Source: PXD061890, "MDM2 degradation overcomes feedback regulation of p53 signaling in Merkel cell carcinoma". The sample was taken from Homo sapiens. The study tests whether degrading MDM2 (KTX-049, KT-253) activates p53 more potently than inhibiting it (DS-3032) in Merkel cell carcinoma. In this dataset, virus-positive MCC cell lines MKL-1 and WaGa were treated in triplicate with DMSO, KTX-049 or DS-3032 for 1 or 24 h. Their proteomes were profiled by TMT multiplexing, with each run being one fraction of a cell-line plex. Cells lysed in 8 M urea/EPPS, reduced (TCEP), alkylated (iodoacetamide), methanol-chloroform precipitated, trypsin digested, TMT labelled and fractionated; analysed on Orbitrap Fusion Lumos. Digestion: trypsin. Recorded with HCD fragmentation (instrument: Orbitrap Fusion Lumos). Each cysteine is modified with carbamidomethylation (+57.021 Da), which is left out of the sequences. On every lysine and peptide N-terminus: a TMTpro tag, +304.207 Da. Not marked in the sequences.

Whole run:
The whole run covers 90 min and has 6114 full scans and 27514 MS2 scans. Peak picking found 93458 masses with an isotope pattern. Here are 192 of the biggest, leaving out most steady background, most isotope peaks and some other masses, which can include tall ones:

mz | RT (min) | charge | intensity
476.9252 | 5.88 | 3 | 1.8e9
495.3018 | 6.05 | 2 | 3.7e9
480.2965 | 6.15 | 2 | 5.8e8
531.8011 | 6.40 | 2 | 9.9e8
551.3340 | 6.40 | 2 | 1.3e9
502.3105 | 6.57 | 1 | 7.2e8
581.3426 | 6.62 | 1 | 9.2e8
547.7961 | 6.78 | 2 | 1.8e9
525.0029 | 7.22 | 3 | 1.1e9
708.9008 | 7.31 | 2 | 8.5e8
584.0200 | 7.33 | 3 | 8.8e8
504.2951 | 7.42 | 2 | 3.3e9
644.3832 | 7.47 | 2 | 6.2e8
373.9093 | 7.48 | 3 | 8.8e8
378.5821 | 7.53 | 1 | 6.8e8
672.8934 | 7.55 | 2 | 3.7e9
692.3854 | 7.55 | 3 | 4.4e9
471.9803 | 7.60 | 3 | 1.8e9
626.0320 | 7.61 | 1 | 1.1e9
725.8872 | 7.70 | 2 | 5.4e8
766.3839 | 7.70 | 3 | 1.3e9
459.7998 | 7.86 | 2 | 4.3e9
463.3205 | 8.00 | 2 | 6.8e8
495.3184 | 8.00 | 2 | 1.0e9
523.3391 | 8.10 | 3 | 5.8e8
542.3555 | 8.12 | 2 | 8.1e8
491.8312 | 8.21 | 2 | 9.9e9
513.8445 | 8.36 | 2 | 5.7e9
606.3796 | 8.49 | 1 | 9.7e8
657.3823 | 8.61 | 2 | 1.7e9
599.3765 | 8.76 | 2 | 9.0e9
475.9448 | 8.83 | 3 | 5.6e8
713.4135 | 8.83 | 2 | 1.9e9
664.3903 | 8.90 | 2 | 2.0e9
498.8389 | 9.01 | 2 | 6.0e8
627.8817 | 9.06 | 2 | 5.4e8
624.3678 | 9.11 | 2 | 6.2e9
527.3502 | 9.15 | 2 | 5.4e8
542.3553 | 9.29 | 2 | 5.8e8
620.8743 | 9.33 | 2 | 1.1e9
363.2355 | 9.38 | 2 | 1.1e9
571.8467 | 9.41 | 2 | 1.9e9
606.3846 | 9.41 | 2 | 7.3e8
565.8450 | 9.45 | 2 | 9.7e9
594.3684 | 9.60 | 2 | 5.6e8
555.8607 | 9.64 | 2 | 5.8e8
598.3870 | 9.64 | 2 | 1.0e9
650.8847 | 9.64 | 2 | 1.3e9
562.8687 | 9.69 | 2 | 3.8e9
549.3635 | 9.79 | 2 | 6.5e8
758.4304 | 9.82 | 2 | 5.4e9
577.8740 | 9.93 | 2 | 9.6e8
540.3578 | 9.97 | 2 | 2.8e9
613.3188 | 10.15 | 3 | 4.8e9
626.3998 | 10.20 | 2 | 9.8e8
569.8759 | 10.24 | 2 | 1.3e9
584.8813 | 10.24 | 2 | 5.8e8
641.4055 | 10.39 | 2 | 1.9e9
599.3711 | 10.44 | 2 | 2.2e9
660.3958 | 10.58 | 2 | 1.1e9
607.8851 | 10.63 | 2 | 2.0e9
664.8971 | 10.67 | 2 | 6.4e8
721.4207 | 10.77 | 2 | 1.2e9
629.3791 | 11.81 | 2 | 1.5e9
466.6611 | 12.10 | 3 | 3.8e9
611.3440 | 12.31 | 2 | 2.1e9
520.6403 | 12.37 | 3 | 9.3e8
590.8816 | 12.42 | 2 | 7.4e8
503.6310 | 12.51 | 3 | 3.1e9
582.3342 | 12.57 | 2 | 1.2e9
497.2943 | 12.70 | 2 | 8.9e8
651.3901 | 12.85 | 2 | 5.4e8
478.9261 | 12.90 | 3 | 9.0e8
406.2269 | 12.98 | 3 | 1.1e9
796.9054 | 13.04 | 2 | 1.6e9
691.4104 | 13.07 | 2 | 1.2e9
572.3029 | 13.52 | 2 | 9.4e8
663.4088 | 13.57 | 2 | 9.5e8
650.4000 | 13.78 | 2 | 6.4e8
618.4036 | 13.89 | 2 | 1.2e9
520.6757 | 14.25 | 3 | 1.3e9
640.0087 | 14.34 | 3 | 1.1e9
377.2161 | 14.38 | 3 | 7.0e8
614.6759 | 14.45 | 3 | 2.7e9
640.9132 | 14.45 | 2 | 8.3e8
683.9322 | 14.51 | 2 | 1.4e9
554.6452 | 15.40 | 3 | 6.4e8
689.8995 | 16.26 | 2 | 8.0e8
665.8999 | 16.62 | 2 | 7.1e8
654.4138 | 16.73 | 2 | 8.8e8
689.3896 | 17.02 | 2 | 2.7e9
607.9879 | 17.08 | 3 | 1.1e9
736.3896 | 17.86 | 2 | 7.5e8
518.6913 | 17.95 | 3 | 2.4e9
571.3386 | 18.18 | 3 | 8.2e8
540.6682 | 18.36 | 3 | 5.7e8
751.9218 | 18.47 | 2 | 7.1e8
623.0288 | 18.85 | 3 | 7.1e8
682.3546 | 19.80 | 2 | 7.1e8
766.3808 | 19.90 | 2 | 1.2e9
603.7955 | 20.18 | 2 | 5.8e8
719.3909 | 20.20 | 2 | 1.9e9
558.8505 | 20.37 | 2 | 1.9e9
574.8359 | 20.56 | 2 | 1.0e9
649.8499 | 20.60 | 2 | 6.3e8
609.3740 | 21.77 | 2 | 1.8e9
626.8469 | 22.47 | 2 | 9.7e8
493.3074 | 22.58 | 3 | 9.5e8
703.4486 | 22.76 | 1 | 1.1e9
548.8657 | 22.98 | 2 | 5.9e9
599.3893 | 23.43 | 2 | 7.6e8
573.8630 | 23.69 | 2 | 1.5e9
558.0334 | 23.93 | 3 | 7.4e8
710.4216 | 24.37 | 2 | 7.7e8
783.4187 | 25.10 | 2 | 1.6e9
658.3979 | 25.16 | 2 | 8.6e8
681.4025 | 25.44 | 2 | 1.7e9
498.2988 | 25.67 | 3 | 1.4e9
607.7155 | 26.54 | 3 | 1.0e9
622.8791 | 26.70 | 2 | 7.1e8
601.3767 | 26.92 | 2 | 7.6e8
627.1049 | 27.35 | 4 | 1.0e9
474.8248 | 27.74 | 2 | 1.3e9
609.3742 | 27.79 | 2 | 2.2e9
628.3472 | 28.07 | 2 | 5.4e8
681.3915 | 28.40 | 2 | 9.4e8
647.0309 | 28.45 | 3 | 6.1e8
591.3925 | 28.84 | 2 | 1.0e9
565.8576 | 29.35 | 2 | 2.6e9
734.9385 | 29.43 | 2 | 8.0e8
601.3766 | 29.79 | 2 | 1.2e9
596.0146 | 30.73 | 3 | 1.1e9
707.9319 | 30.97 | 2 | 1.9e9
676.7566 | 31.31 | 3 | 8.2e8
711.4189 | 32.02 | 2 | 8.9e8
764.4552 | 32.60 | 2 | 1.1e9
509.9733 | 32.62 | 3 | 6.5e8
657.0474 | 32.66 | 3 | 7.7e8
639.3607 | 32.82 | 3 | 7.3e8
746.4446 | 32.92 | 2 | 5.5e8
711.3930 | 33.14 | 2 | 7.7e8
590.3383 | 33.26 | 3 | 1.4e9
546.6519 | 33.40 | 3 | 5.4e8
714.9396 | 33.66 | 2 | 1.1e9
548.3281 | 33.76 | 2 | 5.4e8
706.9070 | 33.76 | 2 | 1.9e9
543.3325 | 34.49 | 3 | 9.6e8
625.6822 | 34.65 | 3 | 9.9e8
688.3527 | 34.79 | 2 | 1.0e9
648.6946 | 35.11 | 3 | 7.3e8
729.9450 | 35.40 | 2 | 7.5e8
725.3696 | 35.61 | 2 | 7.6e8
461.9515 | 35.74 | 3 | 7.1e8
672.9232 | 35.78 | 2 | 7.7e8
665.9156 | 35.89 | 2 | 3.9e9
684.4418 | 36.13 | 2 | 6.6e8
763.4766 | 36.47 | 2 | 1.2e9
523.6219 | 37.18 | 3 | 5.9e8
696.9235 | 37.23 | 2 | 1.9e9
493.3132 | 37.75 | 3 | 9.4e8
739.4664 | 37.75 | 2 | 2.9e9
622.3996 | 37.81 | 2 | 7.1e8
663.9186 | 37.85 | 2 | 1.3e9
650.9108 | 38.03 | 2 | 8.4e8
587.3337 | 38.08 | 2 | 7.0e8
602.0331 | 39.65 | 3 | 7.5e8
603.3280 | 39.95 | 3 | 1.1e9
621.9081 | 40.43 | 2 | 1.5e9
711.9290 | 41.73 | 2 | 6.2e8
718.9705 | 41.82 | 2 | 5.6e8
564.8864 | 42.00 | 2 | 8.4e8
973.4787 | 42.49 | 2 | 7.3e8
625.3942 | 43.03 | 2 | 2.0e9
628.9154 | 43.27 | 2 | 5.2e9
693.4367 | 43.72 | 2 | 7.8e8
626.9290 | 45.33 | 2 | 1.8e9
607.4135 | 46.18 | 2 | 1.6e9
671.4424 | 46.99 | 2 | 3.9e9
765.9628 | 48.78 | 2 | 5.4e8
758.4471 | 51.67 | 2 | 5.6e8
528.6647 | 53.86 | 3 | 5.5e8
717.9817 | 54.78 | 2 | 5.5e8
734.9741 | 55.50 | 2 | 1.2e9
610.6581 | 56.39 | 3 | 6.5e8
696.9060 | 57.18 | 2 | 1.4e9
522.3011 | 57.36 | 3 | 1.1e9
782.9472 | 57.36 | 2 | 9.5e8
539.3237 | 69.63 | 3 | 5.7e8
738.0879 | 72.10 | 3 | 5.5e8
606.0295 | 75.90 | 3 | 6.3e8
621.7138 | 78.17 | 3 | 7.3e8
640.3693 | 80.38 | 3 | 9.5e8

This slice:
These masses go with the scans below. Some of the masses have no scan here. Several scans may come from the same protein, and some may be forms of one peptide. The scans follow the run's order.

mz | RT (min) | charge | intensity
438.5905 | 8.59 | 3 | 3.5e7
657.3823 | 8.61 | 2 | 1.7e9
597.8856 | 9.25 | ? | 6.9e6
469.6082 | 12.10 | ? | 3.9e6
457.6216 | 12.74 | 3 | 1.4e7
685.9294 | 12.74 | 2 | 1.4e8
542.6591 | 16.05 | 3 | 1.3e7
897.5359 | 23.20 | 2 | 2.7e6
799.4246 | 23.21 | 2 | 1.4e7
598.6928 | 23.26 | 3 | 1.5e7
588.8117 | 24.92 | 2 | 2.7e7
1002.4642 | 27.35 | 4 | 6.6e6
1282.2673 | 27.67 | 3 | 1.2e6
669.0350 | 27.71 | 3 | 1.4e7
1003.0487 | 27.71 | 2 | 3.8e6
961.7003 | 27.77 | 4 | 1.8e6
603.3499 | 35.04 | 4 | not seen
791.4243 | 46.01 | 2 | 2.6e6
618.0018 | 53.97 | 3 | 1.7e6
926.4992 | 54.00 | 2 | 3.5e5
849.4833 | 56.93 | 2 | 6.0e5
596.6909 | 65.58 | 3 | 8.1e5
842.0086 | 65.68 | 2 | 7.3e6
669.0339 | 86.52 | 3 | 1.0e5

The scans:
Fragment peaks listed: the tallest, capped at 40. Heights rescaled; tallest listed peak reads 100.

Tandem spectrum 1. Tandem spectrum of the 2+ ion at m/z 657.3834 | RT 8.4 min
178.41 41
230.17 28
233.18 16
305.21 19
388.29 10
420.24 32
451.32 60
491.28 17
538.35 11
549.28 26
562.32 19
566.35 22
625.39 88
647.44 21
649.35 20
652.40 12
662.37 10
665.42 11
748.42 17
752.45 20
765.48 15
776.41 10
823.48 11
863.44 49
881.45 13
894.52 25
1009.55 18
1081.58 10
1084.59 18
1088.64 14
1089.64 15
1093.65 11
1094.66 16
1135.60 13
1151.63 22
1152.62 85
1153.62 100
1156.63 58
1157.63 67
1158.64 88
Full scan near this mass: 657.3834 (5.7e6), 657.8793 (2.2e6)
Match: DAASVDK
Certainty: 99%
Protein: Heterogeneous nuclear ribonucleoprotein D-like (HNRNPDL, O14979)
Fragment ions:
451.32 → y1
566.35 → y2
665.42 → y3
752.45 → y4
823.48 → y5
894.52 → y6
420.24 → b1
491.28 → b2
562.32 → b3
649.35 → b4
748.42 → b5
863.44 → b6
305.21 → cleaved tag

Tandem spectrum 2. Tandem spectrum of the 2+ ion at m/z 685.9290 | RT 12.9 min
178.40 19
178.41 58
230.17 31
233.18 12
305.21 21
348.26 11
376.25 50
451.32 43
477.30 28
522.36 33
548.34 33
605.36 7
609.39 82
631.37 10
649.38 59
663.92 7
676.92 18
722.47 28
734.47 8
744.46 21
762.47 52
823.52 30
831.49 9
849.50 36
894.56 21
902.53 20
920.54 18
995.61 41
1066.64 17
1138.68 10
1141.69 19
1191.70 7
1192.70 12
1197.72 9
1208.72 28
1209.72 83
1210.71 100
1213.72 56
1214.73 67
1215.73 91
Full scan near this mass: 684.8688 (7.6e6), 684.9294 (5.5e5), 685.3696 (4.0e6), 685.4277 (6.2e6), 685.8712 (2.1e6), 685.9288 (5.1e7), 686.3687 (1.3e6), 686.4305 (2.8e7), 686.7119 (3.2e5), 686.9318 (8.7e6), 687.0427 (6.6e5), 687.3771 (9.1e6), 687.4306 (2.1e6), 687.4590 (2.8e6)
Match: ATATISAK
Certainty: 99%
Protein: WW domain-binding protein 11 (WBP11, Q9Y2W2)
Fragment ions:
451.32 → y1
522.36 → y2
609.39 → y3
722.47 → y4
823.52 → y5
894.56 → y6
995.61 → y7
376.25 → b1
477.30 → b2
548.34 → b3
649.38 → b4
762.47 → b5
849.50 → b6
920.54 → b7
631.37 → b4-H2O
744.46 → b5-H2O
831.49 → b6-H2O
902.53 → b7-H2O
348.26 → a1
734.47 → a5
676.92 → precursor-H2O++
305.21 → cleaved tag

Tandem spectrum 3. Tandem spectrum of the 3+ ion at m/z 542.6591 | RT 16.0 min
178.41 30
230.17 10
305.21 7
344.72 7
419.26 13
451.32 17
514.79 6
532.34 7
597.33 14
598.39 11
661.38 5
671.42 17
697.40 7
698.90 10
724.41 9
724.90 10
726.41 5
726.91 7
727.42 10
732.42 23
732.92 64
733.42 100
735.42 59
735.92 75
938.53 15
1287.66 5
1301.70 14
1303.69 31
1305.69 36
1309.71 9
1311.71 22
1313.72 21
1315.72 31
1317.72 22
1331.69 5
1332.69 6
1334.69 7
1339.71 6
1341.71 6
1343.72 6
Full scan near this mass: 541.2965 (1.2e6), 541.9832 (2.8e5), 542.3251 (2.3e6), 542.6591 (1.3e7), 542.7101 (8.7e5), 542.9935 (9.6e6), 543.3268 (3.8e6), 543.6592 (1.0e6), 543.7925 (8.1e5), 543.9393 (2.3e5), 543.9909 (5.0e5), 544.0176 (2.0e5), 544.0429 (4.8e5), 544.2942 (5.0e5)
Match: NLRPNEFK
Certainty: 90%
Protein: ATP synthase mitochondrial F1 complex assembly factor 1 (ATPAF1, Q5TC12)
Fragment ions:
451.32 → y1
598.39 → y2
938.53 → y5
419.26 → b1
532.34 → b2
344.72 → b3++
514.79 → b6++
671.42 → b3-NH3
305.21 → cleaved tag

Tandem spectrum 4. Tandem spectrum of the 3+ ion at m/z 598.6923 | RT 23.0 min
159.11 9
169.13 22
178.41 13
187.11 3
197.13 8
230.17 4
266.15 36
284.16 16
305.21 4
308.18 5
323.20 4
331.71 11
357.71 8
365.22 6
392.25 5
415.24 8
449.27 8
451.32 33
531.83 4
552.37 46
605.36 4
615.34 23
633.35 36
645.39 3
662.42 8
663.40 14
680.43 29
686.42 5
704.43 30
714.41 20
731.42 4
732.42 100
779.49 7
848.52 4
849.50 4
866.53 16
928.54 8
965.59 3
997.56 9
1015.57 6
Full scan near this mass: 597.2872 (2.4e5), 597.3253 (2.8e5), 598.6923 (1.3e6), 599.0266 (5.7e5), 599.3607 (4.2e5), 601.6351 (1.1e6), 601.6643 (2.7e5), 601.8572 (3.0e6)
Match: SGPSVPVSVQTK
Certainty: 99%
Protein: WW domain-binding protein 11 (WBP11, Q9Y2W2)
Fragment ions:
451.32 → y1
552.37 → y2
680.43 → y3
779.49 → y4
866.53 → y5
965.59 → y6
531.83 → y7++
392.25 → b1
449.27 → b2
633.35 → b4
732.42 → b5
928.54 → b7
1015.57 → b8
662.42 → y3-H2O
663.40 → y3-NH3
331.71 → y3-H2O++
848.52 → y5-H2O
849.50 → y5-NH3
615.34 → b4-H2O
714.41 → b5-H2O
997.56 → b8-H2O
605.36 → a4
704.43 → a5
159.11 → int(SV-CO)
169.13 → int(VP-CO)
187.11 → int(SV)
197.13 → int(VP)
266.15 → int(PSV-H2O)
284.16 → int(PSV)
305.21 → cleaved tag

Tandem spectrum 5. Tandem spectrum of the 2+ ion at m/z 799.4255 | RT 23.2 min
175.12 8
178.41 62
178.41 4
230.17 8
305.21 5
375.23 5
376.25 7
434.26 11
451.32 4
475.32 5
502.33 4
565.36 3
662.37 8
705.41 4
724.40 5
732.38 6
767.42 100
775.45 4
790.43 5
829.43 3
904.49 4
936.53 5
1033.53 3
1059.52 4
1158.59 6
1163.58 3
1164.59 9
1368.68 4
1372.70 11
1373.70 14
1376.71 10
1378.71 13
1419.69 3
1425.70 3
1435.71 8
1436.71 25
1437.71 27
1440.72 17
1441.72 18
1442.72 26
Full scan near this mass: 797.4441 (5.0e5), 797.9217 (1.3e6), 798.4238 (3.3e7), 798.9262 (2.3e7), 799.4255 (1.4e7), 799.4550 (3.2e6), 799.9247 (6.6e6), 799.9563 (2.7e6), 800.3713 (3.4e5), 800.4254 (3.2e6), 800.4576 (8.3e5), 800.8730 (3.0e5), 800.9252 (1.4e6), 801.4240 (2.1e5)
Match: AVTEM[Oxidation]LQLCGR
Certainty: 90%
Protein: Kinetochore-associated protein NSL1 homolog (NSL1, Q96IY1)
Fragment ions:
175.12 → y1
376.25 → b1
475.32 → b2
705.41 → b4
829.43 → y7-CH4SO
1059.52 → y9-CH4SO
1158.59 → y10-CH4SO
767.42 → precursor-CH4SO++
790.43 → precursor-H2O++
305.21 → cleaved tag

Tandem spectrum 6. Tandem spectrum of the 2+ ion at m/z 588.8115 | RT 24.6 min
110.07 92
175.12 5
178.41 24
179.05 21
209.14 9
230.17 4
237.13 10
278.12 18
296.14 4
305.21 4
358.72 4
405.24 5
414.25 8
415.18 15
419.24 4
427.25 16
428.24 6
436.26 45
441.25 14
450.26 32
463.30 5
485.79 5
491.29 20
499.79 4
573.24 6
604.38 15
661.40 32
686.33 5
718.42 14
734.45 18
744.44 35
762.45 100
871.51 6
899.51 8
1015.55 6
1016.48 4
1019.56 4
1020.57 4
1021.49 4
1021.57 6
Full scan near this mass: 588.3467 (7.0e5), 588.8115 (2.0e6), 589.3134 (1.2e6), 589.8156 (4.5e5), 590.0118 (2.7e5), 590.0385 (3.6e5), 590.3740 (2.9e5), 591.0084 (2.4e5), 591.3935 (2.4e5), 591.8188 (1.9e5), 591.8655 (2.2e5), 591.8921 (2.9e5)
Match: WLGTHVC
Certainty: 98%
Protein: Lysosomal acid lipase/cholesteryl ester hydrolase (LIPA, P38571)
Fragment ions:
179.05 → y1
278.12 → y2
415.18 → y3
573.24 → y5
686.33 → y6
491.29 → b1
604.38 → b2
661.40 → b3
762.45 → b4
899.51 → b5
450.26 → b5++
499.79 → b6++
744.44 → b4-H2O
441.25 → b5-H2O++
463.30 → a1
734.45 → a4
871.51 → a5
209.14 → int(HV-CO)
237.13 → int(HV)
296.14 → int(GTH)
110.07 → imm(H)
305.21 → cleaved tag

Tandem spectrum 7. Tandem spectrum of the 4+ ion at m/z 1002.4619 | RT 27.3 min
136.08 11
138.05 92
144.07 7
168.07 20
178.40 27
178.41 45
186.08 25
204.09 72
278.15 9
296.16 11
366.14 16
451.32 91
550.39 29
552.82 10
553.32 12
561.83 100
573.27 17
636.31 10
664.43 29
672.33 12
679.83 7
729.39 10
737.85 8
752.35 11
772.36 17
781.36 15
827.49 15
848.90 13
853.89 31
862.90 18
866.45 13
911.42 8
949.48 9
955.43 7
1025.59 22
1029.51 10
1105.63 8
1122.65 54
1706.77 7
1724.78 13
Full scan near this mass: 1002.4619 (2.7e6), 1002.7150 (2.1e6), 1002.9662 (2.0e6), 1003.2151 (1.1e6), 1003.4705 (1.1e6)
Match: no confident match

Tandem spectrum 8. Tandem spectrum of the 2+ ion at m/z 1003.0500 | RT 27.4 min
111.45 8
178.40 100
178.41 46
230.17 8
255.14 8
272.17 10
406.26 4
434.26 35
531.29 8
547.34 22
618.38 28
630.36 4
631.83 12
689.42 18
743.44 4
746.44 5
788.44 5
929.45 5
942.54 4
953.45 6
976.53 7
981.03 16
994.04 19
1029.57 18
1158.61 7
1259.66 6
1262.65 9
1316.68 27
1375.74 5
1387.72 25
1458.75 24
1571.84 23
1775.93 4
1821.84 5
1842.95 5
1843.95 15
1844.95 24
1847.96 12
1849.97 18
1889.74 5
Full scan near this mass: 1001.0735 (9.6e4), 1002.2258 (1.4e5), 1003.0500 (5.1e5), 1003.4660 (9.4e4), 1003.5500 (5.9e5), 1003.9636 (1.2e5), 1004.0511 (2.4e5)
Match: ELAAGTESQALVSATPR
Certainty: 99%
Protein: Kinetochore-associated protein NSL1 homolog (NSL1, Q96IY1)
Fragment ions:
272.17 → y2
531.29 → y5
630.36 → y6
743.44 → y7
942.54 → y9
1029.57 → y10
1158.61 → y11
1259.66 → y12
1316.68 → y13
1387.72 → y14
1458.75 → y15
1571.84 → y16
434.26 → b1
547.34 → b2
618.38 → b3
689.42 → b4
746.44 → b5
976.53 → b7
1262.65 → b10
1375.74 → b11
255.14 → y2-NH3
406.26 → a1
994.04 → precursor-H2O++

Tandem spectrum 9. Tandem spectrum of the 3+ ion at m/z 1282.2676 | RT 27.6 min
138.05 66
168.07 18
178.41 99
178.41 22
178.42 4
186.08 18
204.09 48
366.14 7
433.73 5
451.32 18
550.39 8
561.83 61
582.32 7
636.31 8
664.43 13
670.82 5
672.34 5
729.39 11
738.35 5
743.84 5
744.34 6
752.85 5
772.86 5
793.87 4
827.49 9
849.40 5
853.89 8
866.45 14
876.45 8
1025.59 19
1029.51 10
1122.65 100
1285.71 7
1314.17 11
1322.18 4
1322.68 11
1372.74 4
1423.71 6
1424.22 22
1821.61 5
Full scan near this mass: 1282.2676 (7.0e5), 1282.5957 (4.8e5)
Match: NYFHYNQSYPPTYNVK plus an N-glycan near 1200 Da; its composition is open, taking the precursor as the M+1 isotope peak
Certainty: 90%
Protein: Lysosomal acid lipase/cholesteryl ester hydrolase (LIPA, P38571)
Fragment ions:
451.32 → y1
550.39 → y2
664.43 → y3
827.49 → y4
1025.59 → y6
1122.65 → y7
561.83 → y7++
1285.71 → y8
1372.74 → y9
582.32 → b2
729.39 → b3
866.45 → b4
433.73 → b4++
1029.51 → b5
636.31 → b7++
670.82 → b8-H2O++
849.40 → b11-H2O++
138.05 → ox HexNAc fragment
168.07 → ox HexNAc-2H2O
186.08 → ox HexNAc-H2O
204.09 → ox HexNAc
366.14 → ox HexHexNAc
1322.18 → Y0++
1423.71 → Y1++
672.34 → int(PPTYNV)
1322.68 → Y0++ 13C

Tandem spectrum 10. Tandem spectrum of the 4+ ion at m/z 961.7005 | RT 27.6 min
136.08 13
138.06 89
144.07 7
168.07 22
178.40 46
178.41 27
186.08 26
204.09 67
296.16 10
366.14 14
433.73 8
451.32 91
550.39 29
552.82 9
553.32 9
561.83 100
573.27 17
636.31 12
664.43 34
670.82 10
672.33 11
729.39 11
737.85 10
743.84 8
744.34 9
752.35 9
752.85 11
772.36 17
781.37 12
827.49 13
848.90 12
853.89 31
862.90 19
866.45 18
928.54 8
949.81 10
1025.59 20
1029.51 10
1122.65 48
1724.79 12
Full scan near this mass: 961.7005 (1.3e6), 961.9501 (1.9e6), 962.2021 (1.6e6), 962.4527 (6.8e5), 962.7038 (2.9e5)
Match: no reliable match

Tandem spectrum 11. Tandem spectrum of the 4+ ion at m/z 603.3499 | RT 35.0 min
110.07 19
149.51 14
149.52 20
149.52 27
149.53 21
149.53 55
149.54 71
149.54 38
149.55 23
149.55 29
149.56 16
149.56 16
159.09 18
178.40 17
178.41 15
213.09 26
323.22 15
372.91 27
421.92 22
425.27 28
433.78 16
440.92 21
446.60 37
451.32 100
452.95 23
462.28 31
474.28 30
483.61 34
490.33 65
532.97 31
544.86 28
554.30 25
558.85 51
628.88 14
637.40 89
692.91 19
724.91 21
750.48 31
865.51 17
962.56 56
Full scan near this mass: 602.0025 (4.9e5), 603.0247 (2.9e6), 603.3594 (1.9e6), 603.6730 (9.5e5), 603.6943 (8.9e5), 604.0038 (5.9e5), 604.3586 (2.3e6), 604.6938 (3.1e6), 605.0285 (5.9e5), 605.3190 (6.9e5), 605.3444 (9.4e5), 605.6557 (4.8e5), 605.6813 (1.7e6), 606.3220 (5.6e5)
Match: no confident match

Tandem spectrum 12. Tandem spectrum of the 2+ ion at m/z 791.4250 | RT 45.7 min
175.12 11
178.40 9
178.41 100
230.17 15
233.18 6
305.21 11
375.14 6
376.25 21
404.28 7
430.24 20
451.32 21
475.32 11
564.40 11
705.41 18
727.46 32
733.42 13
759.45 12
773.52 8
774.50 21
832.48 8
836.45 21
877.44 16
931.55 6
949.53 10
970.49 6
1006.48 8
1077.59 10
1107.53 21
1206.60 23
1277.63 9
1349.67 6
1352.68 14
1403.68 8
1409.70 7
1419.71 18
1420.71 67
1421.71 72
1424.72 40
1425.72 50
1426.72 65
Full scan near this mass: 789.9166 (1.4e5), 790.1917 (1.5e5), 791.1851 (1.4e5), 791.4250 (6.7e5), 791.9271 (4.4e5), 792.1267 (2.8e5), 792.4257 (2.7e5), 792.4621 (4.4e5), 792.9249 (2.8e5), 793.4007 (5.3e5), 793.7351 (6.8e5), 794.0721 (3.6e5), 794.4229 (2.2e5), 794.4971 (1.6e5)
Compared with scan 5, the neutral mass is about 16.00 Da lighter. Recurring here: scan 5's b1, b2, b4 and y1.
Match: AVTEMLQLCGR
Certainty: 99%
Protein: Kinetochore-associated protein NSL1 homolog (NSL1, Q96IY1)
Fragment ions:
175.12 → y1
877.44 → y7
1006.48 → y8
1107.53 → y9
1206.60 → y10
376.25 → b1
475.32 → b2
705.41 → b4
836.45 → b5
949.53 → b6
1077.59 → b7
375.14 → y3-NH3
305.21 → cleaved tag

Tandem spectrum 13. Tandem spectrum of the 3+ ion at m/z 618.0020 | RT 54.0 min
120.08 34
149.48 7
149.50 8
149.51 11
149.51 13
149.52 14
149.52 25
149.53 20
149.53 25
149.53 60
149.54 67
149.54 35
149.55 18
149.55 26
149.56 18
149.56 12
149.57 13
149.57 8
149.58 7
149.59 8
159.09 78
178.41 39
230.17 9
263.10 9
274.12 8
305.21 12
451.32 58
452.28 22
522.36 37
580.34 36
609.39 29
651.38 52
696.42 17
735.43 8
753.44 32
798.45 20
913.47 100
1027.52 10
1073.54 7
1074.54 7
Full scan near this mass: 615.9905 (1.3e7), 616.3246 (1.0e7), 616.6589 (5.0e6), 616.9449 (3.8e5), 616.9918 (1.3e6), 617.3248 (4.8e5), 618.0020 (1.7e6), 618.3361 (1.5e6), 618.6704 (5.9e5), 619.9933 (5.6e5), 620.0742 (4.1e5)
Match: FQAFDWGSSAK
Certainty: 99%
Protein: Lysosomal acid lipase/cholesteryl ester hydrolase (LIPA, P38571)
Fragment ions:
451.32 → y1
522.36 → y2
609.39 → y3
696.42 → y4
753.44 → y5
452.28 → b1
580.34 → b2
651.38 → b3
798.45 → b4
913.47 → b5
735.43 → y5-H2O
263.10 → int(FD)
120.08 → imm(F)
159.09 → imm(W)
305.21 → cleaved tag

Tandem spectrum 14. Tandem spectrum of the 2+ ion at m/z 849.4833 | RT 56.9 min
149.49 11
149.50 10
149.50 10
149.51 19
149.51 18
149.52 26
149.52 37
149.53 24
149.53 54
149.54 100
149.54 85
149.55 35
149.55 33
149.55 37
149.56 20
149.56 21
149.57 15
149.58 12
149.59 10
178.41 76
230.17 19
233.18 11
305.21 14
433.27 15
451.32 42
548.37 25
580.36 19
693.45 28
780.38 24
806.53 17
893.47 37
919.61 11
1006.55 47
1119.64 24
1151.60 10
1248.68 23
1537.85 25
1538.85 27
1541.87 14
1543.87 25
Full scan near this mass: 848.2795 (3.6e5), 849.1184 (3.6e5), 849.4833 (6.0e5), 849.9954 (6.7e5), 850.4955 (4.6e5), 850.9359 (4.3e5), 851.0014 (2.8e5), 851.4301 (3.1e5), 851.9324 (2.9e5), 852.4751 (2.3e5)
Match: FLYCYVPK
Certainty: 60%
Alternative assignments: NDGTEALEIK - 5%; another sequence or form - 35%
More than one sequence is compatible with the scan.
Protein: Carbohydrate sulfotransferase 14 (CHST14, Q8NCH0), if the peptide is right
Fragment ions under the best match:
451.32 → y1
548.37 → y2
305.21 → cleaved tag

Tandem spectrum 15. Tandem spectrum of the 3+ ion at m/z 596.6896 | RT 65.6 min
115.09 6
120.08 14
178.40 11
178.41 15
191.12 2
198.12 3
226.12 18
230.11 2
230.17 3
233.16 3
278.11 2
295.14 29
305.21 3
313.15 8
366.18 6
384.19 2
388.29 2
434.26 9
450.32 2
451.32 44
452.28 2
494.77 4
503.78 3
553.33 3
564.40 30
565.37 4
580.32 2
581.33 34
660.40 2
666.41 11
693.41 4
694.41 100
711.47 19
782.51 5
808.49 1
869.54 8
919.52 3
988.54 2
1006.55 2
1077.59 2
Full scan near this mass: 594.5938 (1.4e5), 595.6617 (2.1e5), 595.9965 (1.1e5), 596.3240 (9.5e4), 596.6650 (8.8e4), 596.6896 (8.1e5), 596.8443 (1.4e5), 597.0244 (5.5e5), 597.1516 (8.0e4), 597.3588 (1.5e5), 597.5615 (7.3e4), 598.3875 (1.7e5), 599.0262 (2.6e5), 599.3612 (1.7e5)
Match: EFLPQSAFLK
Certainty: 99%
Protein: Lysosomal acid lipase/cholesteryl ester hydrolase (LIPA, P38571)
Fragment ions:
451.32 → y1
564.40 → y2
711.47 → y3
782.51 → y4
869.54 → y5
434.26 → b1
581.33 → b2
694.41 → b3
919.52 → b5
1006.55 → b6
1077.59 → b7
988.54 → b6-H2O
553.33 → a2
666.41 → a3
198.12 → int(PQ-CO)
226.12 → int(PQ)
295.14 → int(PQS-H2O)
313.15 → int(PQS)
384.19 → int(PQSA)
120.08 → imm(F)
305.21 → cleaved tag

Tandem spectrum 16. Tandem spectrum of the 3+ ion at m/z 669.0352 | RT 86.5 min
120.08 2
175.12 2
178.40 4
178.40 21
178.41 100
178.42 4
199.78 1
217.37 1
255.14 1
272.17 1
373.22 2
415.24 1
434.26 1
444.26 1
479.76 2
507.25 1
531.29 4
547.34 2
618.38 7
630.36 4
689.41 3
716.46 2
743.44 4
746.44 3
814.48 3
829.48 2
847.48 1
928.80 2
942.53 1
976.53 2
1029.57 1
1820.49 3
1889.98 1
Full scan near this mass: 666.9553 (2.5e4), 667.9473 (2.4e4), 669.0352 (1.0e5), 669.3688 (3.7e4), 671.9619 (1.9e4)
The same neutral mass as scan 8, at another charge, but 59 min later. Shared peaks include scan 8's b5, b7, y2, y5, y6, y7, y9 and y10.
Match: ELAAGTESQALVSATPR
Certainty: 99%
Protein: Kinetochore-associated protein NSL1 homolog (NSL1, Q96IY1)
Fragment ions:
175.12 → y1
272.17 → y2
373.22 → y3
444.26 → y4
531.29 → y5
630.36 → y6
743.44 → y7
814.48 → y8
942.53 → y9
1029.57 → y10
434.26 → b1
547.34 → b2
618.38 → b3
689.41 → b4
746.44 → b5
847.48 → b6
976.53 → b7
255.14 → y2-NH3
829.48 → b6-H2O

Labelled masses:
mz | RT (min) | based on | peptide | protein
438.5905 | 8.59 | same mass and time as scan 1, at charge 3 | DAASVDK | HNRNPDL
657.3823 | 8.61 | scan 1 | DAASVDK | HNRNPDL
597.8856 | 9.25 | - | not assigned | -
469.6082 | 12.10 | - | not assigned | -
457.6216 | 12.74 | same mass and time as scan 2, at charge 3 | ATATISAK | WBP11
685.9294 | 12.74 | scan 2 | ATATISAK | WBP11
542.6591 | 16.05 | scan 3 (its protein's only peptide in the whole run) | NLRPNEFK | ATPAF1 (rests on one peptide)
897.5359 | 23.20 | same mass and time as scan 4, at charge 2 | SGPSVPVSVQTK | WBP11
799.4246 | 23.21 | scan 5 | AVTEM[Oxidation]LQLCGR | NSL1
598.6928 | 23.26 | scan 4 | SGPSVPVSVQTK | WBP11
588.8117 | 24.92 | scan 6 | WLGTHVC | LIPA
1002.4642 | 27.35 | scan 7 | not assigned | -
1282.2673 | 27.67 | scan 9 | NYFHYNQSYPPTYNVK with an N-glycan of about 1200 Da, composition not settled, taking the precursor as the M+1 isotope peak | LIPA
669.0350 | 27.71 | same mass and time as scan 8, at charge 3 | ELAAGTESQALVSATPR | NSL1
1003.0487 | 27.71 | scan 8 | ELAAGTESQALVSATPR | NSL1
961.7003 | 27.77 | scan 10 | not assigned | -
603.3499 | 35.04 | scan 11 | not assigned | -
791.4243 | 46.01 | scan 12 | AVTEMLQLCGR | NSL1
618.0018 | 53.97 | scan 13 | FQAFDWGSSAK | LIPA
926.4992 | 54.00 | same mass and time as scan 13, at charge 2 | FQAFDWGSSAK | LIPA
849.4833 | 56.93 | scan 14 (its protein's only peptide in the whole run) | FLYCYVPK (uncertain) | CHST14, if the peptide is right (rests on one peptide)
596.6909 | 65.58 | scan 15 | EFLPQSAFLK | LIPA
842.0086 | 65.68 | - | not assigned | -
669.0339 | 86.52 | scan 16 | ELAAGTESQALVSATPR | NSL1

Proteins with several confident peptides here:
- Scans 2 and 4: 2 peptides of WW domain-binding protein 11 (WBP11, Q9Y2W2). These scans cover residues 558-565 and 615-626 of its 641 residues.
- Scans 5, 8, 12 and 16: 2 peptides of Kinetochore-associated protein NSL1 homolog (NSL1, Q96IY1). These scans cover residues 17-33 and 45-55 of its 281 residues.
- Scans 6, 9, 13 and 15: 4 peptides of Lysosomal acid lipase/cholesteryl ester hydrolase (LIPA, P38571). These scans cover residues 232-248 and 305-331 of its 399 residues.